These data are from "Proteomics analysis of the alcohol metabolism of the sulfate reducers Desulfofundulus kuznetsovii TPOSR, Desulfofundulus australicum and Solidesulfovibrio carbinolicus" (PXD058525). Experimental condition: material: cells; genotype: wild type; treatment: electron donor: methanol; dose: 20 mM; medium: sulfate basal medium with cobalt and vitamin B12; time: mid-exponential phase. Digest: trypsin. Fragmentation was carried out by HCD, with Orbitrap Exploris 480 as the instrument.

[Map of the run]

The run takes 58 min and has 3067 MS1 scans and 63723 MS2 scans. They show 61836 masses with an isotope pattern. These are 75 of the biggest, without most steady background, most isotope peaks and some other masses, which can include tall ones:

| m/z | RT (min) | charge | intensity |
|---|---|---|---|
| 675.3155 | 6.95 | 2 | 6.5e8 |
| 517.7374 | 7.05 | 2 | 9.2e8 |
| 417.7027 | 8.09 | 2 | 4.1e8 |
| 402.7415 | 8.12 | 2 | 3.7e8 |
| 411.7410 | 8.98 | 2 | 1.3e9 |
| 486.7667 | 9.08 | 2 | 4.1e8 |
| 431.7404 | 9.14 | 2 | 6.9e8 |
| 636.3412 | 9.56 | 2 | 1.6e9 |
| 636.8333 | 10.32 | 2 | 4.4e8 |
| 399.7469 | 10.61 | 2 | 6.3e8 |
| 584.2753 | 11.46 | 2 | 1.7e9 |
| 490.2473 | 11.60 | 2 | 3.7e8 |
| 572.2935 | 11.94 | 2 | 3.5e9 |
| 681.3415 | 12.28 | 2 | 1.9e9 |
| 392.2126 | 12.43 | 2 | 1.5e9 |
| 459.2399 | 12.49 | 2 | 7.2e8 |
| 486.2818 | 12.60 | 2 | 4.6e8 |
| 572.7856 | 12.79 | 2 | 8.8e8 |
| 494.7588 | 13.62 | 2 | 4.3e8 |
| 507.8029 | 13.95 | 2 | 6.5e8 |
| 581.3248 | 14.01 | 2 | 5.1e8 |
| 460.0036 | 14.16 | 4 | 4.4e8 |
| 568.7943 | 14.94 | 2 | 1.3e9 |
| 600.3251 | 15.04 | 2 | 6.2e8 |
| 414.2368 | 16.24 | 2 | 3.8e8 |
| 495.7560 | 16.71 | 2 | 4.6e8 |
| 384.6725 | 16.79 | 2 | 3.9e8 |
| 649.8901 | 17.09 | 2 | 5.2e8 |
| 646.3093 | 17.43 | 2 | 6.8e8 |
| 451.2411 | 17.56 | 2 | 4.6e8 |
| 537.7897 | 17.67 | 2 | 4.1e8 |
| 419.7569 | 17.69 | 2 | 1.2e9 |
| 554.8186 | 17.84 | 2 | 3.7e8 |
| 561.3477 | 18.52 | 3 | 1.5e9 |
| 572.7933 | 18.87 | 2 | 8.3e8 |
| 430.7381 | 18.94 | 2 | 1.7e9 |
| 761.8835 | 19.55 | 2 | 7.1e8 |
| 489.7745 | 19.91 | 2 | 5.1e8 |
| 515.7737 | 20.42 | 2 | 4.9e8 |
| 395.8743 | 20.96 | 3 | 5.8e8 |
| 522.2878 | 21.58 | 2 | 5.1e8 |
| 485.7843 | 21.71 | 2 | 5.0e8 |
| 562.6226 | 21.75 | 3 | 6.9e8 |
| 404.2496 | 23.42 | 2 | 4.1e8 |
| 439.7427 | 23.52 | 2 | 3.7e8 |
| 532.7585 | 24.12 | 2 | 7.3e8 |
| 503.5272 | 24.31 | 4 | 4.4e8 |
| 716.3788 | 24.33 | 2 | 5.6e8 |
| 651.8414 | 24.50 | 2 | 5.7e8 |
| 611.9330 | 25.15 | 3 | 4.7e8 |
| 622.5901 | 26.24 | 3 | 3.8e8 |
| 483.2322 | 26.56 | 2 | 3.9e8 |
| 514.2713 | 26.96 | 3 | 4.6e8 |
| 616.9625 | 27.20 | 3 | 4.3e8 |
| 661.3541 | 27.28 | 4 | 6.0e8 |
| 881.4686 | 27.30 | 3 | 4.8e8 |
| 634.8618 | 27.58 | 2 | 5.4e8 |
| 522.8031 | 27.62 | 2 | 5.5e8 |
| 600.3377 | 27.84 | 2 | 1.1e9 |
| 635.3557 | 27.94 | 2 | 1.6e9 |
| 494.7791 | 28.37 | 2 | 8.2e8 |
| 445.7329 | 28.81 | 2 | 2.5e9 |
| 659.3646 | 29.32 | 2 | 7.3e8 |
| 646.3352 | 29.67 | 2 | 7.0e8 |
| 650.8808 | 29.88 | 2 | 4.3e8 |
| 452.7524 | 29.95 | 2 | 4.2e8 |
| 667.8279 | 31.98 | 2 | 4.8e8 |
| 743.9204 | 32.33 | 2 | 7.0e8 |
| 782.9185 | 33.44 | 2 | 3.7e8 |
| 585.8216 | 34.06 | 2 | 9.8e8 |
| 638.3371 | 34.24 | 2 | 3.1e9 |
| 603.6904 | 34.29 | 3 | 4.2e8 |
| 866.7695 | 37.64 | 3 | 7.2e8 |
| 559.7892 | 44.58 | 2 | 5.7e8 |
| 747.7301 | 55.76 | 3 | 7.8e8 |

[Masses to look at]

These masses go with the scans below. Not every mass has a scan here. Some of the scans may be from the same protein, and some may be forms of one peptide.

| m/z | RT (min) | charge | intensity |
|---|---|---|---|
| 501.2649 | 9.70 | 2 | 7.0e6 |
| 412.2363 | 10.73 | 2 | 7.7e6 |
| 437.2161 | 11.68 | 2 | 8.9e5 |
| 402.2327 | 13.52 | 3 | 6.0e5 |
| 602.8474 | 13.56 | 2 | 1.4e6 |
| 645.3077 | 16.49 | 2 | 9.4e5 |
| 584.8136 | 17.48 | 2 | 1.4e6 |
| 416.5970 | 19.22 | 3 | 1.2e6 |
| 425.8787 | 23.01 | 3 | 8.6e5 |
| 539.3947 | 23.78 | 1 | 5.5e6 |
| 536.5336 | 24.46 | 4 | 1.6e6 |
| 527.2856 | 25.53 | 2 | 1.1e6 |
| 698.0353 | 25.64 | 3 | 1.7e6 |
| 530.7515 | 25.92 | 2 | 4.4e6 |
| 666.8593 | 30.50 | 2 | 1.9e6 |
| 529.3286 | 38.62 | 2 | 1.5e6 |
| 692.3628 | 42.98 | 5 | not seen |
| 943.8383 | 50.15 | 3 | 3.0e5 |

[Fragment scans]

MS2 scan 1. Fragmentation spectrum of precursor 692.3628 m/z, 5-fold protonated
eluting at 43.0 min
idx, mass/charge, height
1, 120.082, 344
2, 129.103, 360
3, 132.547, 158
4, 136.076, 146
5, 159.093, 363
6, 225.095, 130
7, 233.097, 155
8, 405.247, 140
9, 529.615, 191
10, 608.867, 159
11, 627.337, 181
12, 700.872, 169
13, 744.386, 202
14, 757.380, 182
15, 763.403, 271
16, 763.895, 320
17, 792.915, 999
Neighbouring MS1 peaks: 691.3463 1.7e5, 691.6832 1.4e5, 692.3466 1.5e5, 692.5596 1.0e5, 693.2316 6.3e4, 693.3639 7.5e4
Peak labels: none
Sequences that fit: no peptide assigned

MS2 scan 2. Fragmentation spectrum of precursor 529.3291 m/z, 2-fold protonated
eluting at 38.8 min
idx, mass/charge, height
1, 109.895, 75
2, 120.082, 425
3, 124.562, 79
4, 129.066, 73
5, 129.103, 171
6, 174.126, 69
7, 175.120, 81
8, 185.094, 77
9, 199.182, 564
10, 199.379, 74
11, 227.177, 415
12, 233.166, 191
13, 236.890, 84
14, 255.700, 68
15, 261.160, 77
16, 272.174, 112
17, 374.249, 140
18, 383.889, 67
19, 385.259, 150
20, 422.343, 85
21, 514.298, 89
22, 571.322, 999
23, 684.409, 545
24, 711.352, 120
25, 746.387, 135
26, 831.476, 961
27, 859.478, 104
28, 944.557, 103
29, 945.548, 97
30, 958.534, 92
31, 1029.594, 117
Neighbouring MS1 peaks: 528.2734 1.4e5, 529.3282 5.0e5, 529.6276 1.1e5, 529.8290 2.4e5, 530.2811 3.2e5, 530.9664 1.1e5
Peak labels: F immonium 120.08, y1 175.12, a2 199.18, b2 227.18, LF-CO internal 233.17, LF internal 261.16, y2 272.17, b3 374.25, y3 385.26, y4 514.30, y5 571.32, y6 684.41, y7 831.48, y8 944.56
Sequences that fit:
#1 LLFLGEIPR, probability 99%

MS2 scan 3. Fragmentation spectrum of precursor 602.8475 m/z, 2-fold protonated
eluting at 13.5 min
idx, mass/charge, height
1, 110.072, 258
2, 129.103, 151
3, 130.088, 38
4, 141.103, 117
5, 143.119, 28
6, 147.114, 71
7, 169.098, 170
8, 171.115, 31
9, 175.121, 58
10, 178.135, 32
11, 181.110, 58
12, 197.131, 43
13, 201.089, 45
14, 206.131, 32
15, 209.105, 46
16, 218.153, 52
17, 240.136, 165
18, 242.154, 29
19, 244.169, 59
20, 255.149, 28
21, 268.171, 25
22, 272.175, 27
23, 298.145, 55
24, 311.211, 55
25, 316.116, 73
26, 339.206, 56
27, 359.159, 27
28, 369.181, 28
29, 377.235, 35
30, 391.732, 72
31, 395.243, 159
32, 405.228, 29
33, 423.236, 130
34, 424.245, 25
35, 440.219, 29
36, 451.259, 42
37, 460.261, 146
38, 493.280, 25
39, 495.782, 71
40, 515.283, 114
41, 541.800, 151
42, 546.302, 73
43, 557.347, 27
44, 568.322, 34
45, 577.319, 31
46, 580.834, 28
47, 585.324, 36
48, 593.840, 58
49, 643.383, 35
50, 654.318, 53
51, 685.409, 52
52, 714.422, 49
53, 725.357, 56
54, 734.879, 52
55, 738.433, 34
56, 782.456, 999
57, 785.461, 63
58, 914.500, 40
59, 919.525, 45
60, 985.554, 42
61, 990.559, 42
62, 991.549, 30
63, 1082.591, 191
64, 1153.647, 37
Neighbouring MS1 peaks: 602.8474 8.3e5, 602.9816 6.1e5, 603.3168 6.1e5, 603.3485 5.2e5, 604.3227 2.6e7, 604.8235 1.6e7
Peak labels: H immonium 110.07, y1 175.12, AH-CO internal 181.11, b2-H2O 197.13, AH internal 209.11, y2-NH3 255.15, b3-H2O 268.17, y2 272.18, y7++ 391.73, a4 395.24, b4-H2O 405.23, b4 423.24, y8-H2O++ 451.26, y8++ 460.26, y9++ 495.78, y10++ 546.30, y5 557.35, parent-H2O++ 593.84, y6 685.41, y7 782.46, y8 919.53, y9 990.56
Sequences that fit:
#1 LTAHPQALTPR, probability 99%

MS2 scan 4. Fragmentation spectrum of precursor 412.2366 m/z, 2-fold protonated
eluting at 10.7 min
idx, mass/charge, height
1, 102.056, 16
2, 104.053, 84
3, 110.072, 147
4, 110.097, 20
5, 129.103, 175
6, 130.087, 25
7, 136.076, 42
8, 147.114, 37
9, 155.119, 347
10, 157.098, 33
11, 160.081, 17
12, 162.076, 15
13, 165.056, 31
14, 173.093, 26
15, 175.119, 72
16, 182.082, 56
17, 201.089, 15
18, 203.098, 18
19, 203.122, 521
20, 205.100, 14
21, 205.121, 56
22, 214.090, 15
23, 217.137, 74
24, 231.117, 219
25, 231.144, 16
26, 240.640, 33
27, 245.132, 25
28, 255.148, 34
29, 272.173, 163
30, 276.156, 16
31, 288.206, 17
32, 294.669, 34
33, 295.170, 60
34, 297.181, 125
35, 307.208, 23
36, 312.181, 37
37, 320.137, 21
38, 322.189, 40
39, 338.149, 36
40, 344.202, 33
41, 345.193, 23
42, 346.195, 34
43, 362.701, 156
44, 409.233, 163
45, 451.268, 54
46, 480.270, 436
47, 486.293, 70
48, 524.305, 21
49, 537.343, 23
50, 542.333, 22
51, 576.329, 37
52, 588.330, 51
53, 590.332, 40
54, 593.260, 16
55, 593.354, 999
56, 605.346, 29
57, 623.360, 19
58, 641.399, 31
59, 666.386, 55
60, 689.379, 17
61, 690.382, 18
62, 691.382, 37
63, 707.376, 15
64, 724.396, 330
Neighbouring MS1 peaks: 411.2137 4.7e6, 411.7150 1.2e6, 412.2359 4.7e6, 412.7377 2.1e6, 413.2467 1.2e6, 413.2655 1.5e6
Peak labels: M immonium 104.05, H immonium 110.07, y1 175.12, a2 203.12, ML-CO internal 217.14, b2 231.12, y4++ 240.64, ML internal 245.13, y2-NH3 255.15, y2 272.17, y5++ 297.18, LAH internal 322.19, b3 344.20, y6++ 362.70, y3 409.23, y4 480.27, y5-NH3 576.33, y5 593.35, y6-NH3 707.38, y6 724.40
Sequences that fit:
#1 VMLAHPR, probability 99%

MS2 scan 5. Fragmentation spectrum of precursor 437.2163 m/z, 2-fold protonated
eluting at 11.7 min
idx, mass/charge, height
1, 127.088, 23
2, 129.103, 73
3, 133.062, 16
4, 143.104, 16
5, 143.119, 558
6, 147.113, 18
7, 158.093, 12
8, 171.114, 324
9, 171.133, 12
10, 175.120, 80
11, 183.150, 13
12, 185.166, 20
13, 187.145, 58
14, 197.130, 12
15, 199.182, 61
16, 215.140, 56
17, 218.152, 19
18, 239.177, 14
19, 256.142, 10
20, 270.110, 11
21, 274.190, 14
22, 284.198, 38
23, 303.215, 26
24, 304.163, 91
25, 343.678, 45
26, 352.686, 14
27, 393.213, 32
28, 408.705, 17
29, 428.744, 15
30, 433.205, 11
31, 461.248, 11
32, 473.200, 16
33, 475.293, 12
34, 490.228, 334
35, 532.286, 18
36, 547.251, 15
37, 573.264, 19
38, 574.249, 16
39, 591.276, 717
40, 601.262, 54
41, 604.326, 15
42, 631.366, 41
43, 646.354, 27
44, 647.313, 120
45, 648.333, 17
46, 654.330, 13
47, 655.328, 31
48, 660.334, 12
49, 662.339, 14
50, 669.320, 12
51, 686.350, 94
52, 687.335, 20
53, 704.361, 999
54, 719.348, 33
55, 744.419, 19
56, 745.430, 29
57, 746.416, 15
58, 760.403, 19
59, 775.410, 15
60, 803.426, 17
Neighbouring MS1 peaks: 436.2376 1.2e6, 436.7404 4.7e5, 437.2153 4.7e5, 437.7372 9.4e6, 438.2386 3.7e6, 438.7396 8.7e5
Peak labels: a2 127.09, y1-NH3 158.09, y1 175.12, b3 270.11, y2 303.22, y6++ 408.71, y4 604.33, y5 719.35
Sequences that fit:
#1 GPDWDKR, probability 75%
#2 another sequence or form, probability 25%
Likely co-fragmented peptide: AVLTGEER (2+), giving b2 171.11, b3 284.20, y2 304.16, y3 433.21, y4 490.23, y5 591.28, y6 704.36, y7 803.43

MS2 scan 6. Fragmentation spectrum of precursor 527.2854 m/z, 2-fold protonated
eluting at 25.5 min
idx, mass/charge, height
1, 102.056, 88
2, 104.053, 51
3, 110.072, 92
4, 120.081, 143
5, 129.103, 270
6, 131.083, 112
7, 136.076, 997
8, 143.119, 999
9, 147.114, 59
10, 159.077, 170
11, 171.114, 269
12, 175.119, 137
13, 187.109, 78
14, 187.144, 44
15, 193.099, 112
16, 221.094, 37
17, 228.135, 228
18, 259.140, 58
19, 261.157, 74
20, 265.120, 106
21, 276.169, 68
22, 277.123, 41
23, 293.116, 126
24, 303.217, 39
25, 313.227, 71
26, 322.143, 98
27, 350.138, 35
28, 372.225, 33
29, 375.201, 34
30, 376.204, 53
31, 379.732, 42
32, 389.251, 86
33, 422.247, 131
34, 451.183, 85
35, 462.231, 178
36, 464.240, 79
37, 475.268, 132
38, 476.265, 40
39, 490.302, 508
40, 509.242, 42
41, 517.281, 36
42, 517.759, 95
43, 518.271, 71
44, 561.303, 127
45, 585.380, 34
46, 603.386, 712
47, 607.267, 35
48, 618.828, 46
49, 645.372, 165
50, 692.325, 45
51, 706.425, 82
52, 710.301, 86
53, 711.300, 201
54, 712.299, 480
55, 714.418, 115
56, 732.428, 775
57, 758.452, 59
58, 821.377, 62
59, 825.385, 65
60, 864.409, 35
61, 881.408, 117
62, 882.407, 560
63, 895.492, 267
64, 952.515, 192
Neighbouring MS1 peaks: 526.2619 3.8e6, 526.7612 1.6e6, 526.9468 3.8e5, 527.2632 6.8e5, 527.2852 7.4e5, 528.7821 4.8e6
Peak labels: E immonium 102.06, a2 131.08, Y immonium 136.08, b2 159.08, y1 175.12, GY-CO internal 193.10, GY internal 221.09, y2-NH3 259.14, YE-CO internal 265.12, y2 276.17, YE internal 293.12, b3 322.14, GYE internal 350.14, y3-NH3 372.23, y3 389.25, b4 451.18, y4 490.30, parent-H2O++ 518.27, y5-H2O 585.38, y5 603.39, y6-H2O 714.42, y6 732.43, y7 895.49, y8 952.52
Sequences that fit:
#1 TGYELTLTR, probability 99%

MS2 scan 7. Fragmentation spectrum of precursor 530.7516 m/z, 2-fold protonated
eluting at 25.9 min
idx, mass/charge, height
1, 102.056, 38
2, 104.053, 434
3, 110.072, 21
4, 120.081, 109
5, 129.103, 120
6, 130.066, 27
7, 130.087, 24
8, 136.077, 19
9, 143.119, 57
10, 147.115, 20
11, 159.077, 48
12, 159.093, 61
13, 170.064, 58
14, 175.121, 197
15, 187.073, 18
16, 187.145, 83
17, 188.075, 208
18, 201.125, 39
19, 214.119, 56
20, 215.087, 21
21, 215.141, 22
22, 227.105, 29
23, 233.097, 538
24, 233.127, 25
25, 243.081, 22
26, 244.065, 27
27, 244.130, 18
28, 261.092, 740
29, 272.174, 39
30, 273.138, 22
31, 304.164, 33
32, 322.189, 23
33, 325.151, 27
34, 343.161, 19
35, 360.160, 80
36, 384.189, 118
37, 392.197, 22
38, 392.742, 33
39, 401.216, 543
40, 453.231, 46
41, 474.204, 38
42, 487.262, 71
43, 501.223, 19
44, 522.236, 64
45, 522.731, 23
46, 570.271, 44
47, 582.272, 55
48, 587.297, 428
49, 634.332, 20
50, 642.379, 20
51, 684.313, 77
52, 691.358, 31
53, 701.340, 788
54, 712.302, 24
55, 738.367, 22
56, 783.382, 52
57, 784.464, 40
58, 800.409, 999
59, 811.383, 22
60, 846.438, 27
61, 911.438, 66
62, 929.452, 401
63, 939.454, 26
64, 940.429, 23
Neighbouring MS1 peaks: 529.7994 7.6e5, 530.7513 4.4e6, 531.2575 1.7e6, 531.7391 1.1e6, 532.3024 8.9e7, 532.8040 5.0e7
Peak labels: E immonium 102.06, M immonium 104.05, W immonium 159.09, y1 175.12, VN internal 214.12, PE internal 227.11, a2 233.10, b2-H2O 243.08, b2 261.09, y2 304.16, EVN-H2O internal 325.15, EVN internal 343.16, b3 360.16, y3-NH3 384.19, y6-NH3++ 392.20, y3 401.22, b4 474.20, parent-NH3++ 522.24, y4-NH3 570.27, y4 587.30, y5-NH3 684.31, y5 701.34, y6-NH3 783.38, y6 800.41, y7-H2O 911.44, y7 929.45
Sequences that fit:
#1 MEVNWPER, probability 99%

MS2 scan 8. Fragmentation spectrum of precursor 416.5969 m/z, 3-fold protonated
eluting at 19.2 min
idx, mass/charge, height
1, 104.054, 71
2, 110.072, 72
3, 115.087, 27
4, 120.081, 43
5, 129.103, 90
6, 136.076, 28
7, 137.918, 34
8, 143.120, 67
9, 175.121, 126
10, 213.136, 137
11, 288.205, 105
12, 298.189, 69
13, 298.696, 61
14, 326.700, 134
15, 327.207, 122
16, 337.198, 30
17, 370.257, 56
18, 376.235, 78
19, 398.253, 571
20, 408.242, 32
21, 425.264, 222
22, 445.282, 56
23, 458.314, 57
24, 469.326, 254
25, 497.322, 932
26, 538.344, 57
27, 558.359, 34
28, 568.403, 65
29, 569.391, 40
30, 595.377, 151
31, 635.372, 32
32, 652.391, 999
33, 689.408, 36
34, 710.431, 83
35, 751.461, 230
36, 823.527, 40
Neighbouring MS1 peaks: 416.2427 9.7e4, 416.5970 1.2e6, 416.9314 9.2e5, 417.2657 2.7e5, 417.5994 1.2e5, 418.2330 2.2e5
Peak labels: H immonium 110.07, b2-NH3++ 120.08, y1 175.12, y3++ 213.14, y2 288.21, y5++ 298.19, b6++ 298.70, y6++ 326.70, b7++ 327.21, a4 370.26, y7++ 376.24, b4 398.25, y3-NH3 408.24, y3 425.26, a5 469.33, b5 497.32, y4 538.34, y5 595.38, y6-NH3 635.37, y6 652.39, b8 710.43, y7 751.46, b9 823.53
Sequences that fit:
#1 RVAAVVGGLHLR, probability 99%

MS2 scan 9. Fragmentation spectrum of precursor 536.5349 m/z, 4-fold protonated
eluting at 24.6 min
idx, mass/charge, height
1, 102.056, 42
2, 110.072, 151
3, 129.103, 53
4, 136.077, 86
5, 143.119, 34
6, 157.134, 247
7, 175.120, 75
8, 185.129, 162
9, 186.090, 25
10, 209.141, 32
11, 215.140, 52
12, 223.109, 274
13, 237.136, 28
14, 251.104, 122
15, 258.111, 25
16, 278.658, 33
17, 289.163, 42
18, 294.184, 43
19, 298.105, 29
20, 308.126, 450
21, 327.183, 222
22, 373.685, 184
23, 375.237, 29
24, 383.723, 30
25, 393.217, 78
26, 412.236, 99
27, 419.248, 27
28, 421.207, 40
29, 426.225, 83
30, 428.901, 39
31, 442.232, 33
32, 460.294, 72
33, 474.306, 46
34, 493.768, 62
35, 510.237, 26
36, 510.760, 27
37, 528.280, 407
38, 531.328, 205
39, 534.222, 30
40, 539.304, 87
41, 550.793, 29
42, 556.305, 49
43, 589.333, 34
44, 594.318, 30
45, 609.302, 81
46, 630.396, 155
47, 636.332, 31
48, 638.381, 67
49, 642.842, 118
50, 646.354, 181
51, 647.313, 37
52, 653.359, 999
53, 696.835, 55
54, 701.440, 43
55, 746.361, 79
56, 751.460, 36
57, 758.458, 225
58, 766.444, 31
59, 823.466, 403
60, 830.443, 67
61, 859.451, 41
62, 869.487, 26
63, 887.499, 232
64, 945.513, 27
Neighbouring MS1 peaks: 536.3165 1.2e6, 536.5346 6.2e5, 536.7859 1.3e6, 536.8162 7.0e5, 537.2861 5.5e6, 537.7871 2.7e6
Peak labels: E immonium 102.06, H immonium 110.07, Y immonium 136.08, y1 175.12, a2 209.14, b2 237.14, y3 289.16, b7++ 373.69, y4 426.23, y12+++ 428.90, PSGYE internal 534.22, y5 539.30, y10++ 550.79, y11++ 594.32, b6 609.30, y18+++ 636.33, y6 638.38, y12++ 642.84, b13++ 696.84, b7 746.36, y7 751.46, b8 859.45
Sequences that fit:
#1 HVGVSEHIPSGYEIVIHGGR, probability 99%
Likely co-fragmented peptide: SYGLPHMLR (2+), giving b2 251.10, b3 308.13, y3 419.25, b4 421.21, y4 556.31, y5 653.36, y6 766.44, y7 823.47

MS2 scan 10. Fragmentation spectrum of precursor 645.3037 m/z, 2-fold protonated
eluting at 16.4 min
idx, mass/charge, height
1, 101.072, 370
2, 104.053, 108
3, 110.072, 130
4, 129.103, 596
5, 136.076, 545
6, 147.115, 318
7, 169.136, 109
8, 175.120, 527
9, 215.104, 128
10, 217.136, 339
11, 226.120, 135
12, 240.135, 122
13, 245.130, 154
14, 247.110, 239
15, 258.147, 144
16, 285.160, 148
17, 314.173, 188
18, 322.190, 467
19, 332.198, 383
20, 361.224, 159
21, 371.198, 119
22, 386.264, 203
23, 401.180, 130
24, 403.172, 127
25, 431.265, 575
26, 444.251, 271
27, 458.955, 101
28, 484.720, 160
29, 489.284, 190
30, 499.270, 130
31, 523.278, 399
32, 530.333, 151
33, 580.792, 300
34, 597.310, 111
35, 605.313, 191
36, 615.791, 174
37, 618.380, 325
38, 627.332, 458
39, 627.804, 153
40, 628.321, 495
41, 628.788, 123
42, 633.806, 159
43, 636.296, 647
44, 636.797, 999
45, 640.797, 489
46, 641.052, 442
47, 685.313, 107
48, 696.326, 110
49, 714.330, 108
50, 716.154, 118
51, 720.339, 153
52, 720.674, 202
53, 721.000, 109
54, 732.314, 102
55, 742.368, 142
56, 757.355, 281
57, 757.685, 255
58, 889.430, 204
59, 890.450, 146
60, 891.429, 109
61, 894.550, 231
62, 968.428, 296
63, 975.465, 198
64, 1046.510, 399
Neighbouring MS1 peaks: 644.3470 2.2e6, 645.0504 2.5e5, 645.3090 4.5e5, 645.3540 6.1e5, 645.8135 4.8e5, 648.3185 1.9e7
Peak labels: H immonium 110.07, y1 175.12, y2 322.19, b3 401.18, b8++ 484.72, y8++ 523.28, y9++ 580.79, y5 605.31, parent-H2O++ 636.30, parent-NH3++ 636.80, b5 685.31, y6 742.37, y7 889.43, b8 968.43
Sequences that fit:
#1 EDRFHGPEFR, probability 85%
#2 another sequence or form, probability 15%

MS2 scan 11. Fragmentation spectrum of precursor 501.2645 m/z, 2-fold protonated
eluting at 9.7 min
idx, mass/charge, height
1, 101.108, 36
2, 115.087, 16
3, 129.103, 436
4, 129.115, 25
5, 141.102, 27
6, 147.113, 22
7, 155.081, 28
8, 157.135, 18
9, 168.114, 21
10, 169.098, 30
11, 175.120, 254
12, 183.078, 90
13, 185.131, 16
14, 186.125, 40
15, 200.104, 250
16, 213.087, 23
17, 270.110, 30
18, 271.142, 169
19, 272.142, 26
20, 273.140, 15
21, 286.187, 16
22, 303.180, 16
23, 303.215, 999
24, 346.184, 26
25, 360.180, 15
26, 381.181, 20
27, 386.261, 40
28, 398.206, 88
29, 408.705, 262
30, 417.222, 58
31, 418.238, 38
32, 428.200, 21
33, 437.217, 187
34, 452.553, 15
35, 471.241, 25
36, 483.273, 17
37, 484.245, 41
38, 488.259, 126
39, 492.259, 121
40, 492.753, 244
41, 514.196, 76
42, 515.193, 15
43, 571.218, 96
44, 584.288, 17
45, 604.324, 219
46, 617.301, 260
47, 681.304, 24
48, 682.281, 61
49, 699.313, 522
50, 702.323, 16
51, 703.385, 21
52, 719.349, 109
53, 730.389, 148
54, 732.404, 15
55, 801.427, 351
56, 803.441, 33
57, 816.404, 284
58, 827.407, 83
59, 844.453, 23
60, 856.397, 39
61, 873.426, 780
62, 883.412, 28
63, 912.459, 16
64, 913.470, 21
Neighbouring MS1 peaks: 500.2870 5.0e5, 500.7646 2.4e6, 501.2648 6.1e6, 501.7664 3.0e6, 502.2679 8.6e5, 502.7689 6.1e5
Peak labels: a1 101.11, R immonium 129.12, GP internal 155.08, b2-H2O 168.11, b2-NH3 169.10, y1 175.12, b2 186.13, PD internal 213.09, GPD internal 270.11, y2-NH3 286.19, y2 303.22, y5++ 360.18, b4-NH3 381.18, b4 398.21, y6++ 408.71, y7++ 437.22, parent-H2O++ 492.26, parent-NH3++ 492.75, PDWD internal 514.20, b5 584.29, y4 604.32, b6-H2O 681.30, b6-NH3 682.28, b6 699.31, y5-NH3 702.32, y5 719.35, y6 816.40, b7 827.41, y7-NH3 856.40, y7 873.43
Sequences that fit:
#1 KGPDWDKR, probability 99%

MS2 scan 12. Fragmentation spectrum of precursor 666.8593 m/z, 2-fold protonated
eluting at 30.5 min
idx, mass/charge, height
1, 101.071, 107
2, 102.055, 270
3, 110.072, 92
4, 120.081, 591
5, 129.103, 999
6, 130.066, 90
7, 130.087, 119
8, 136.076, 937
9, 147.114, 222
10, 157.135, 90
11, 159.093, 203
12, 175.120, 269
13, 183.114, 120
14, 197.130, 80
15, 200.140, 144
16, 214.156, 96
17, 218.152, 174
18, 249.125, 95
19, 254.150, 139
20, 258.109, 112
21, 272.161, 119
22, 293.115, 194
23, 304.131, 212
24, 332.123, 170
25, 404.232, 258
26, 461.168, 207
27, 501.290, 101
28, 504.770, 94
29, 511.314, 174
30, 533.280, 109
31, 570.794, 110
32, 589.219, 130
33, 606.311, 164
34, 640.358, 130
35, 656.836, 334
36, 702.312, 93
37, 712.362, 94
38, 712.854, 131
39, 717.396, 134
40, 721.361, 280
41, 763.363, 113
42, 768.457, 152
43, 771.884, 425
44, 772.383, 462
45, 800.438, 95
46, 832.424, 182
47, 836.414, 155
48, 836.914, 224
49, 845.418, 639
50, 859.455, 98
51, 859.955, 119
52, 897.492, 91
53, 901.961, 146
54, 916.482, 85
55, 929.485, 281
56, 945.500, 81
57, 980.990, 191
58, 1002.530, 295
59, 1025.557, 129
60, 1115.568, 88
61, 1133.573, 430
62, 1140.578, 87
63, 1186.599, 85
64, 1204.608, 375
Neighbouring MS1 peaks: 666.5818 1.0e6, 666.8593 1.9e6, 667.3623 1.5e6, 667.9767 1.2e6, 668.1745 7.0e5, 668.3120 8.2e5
Peak labels: E immonium 102.06, y1-H2O 129.10, y1-NH3 130.09, y1 147.11, W immonium 159.09, b2-NH3 183.11, b2 200.14, y2 218.15, y3 404.23, b5 501.29, y4 533.28, y6 717.40, b8 800.44, y7 832.42, b9 929.49, y9 1002.53, b10 1115.57, y10 1133.57, b11 1186.60, y11 1204.61
Sequences that fit:
#1 KAMGLDALEWAK, probability 99%

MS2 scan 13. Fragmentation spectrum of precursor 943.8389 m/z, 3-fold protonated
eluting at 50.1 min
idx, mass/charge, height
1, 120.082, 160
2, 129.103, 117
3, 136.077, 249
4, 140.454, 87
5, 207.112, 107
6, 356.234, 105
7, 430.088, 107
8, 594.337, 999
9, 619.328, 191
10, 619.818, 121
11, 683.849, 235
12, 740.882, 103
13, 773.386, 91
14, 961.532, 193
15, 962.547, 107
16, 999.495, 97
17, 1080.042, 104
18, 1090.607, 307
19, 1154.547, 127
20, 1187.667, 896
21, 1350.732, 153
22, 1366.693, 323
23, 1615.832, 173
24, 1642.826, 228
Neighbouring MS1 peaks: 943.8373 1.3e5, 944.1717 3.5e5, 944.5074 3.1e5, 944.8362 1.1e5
Peak labels: F immonium 120.08, Y immonium 136.08, y10++ 594.34, b11++ 619.33, b12++ 683.85, b9 961.53, y9 1090.61, y10 1187.67, y11 1350.73, b12 1366.69, b14 1642.83
Sequences that fit:
#1 VLRPGGAFYFEEIYPPLYANPLFR, probability 90%

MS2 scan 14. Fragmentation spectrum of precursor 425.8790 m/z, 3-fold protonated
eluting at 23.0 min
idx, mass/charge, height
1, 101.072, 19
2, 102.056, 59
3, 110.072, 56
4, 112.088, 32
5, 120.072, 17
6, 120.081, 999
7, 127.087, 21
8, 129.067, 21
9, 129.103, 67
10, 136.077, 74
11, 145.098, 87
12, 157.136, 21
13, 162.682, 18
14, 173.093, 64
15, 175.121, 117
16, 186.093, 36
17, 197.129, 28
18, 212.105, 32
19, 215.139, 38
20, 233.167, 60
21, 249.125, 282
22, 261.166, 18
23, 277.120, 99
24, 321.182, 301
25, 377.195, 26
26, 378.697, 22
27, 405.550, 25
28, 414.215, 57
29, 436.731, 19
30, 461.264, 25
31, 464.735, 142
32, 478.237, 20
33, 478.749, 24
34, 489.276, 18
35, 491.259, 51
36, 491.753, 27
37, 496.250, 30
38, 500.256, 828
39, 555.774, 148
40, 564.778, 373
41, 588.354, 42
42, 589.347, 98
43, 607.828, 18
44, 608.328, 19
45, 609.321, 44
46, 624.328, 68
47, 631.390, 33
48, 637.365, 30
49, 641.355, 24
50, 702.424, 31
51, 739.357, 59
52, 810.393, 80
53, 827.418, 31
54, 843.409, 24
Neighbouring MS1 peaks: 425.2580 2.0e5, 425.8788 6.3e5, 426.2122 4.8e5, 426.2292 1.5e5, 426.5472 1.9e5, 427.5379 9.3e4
Peak labels: E immonium 102.06, R-NH3 immonium 112.09, F immonium 120.08, Y immonium 136.08, AT-CO internal 145.10, AT internal 173.09, y1 175.12, a2 249.13, b2 277.12, y4++ 321.18, y5++ 378.70, y6++ 414.22, y3-NH3 461.26, y7++ 464.74, y8++ 500.26, y9-H2O++ 555.77, y9++ 564.78, y4-NH3 624.33, y4 641.36, y5-NH3 739.36, y6-NH3 810.39, y6 827.42
Sequences that fit:
#1 FEATADYFRR, probability 99%

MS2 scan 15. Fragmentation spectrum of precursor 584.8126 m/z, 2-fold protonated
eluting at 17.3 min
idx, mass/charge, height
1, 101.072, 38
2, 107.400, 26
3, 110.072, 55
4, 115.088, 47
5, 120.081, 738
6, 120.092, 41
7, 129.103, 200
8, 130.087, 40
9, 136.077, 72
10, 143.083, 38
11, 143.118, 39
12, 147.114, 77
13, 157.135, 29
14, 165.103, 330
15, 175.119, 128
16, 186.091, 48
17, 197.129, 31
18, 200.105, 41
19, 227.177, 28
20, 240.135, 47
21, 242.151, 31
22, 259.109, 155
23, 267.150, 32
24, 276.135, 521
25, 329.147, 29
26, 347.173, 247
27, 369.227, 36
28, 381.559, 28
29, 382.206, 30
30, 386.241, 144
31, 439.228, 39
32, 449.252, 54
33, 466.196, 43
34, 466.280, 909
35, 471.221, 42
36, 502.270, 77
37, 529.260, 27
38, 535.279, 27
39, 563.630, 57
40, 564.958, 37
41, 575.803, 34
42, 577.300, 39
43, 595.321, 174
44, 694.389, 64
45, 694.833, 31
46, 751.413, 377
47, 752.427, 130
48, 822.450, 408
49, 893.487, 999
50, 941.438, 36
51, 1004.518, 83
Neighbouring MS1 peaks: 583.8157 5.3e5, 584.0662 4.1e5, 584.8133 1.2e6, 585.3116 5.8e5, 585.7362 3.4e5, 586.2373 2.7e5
Peak labels: Q immonium 101.07, AA-CO internal 115.09, F immonium 120.08, AA internal 143.08, y1 175.12, QA internal 200.11, b2-NH3 259.11, b2 276.14, b3 347.17, y3 369.23, y4-NH3 449.25, y4 466.28, y10-H2O++ 502.27, parent-H2O++ 575.80, y5 595.32, y6 694.39, y7 751.41, y8 822.45, y9 893.49, y10-NH3 1004.52
Sequences that fit:
#1 FQAAGVEPPPR, probability 99%

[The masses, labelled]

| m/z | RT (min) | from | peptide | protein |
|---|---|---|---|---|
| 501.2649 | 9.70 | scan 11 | KGPDWDKR | Class I SAM-dependent methyltransferase (A0A4P6HP14) |
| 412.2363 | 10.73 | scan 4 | VMLAHPR | Class I SAM-dependent methyltransferase (A0A4P6HP14) |
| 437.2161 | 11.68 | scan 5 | GPDWDKR (uncertain) | Class I SAM-dependent methyltransferase (A0A4P6HP14), if the peptide is right |
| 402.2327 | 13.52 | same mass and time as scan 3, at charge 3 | LTAHPQALTPR | MBL fold metallo-hydrolase (A0A4P6HQ22) |
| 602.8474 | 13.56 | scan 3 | LTAHPQALTPR | MBL fold metallo-hydrolase (A0A4P6HQ22) |
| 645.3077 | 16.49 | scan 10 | EDRFHGPEFR | Class I SAM-dependent methyltransferase (A0A4P6HP14) |
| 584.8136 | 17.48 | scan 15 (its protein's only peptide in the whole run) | FQAAGVEPPPR | cas6e (rests on one peptide) |
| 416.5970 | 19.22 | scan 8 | RVAAVVGGLHLR | MBL fold metallo-hydrolase (A0A4P6HQ22) |
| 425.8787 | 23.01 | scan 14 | FEATADYFRR | MBL fold metallo-hydrolase (A0A4P6HQ22) |
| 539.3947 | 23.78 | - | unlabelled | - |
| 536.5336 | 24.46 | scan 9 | HVGVSEHIPSGYEIVIHGGR | hisF |
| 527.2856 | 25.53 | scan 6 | TGYELTLTR | hisF |
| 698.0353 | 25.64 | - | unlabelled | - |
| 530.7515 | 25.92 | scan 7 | MEVNWPER | Class I SAM-dependent methyltransferase (A0A4P6HP14) |
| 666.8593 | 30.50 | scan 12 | KAMGLDALEWAK | hisF |
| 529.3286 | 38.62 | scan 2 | LLFLGEIPR | MBL fold metallo-hydrolase (A0A4P6HQ22) |
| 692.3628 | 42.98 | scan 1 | unlabelled | - |
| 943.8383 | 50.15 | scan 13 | VLRPGGAFYFEEIYPPLYANPLFR | Class I SAM-dependent methyltransferase (A0A4P6HP14) |

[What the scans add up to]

- Scans 2, 3, 8 and 14: 4 peptides of MBL fold metallo-hydrolase (C3Y92_01575, A0A4P6HQ22, Solidesulfovibrio carbinolicus). These scans cover residues 96-106, 142-150, 214-225 and 232-241 of its 279 residues.
- Scans 4, 7, 10, 11 and 13: 5 peptides of Class I SAM-dependent methyltransferase (C3Y92_16925, A0A4P6HP14, Solidesulfovibrio carbinolicus). These scans cover residues 1-8, 80-87 and 129-169 of its 200 residues. Scan 5 may belong here too.
- Scans 6, 9 and 12: 3 peptides of Imidazole glycerol phosphate synthase subunit HisF (hisF, A0A4P6HLS7, Solidesulfovibrio carbinolicus). These scans cover residues 133-164 and 186-194 of its 259 residues.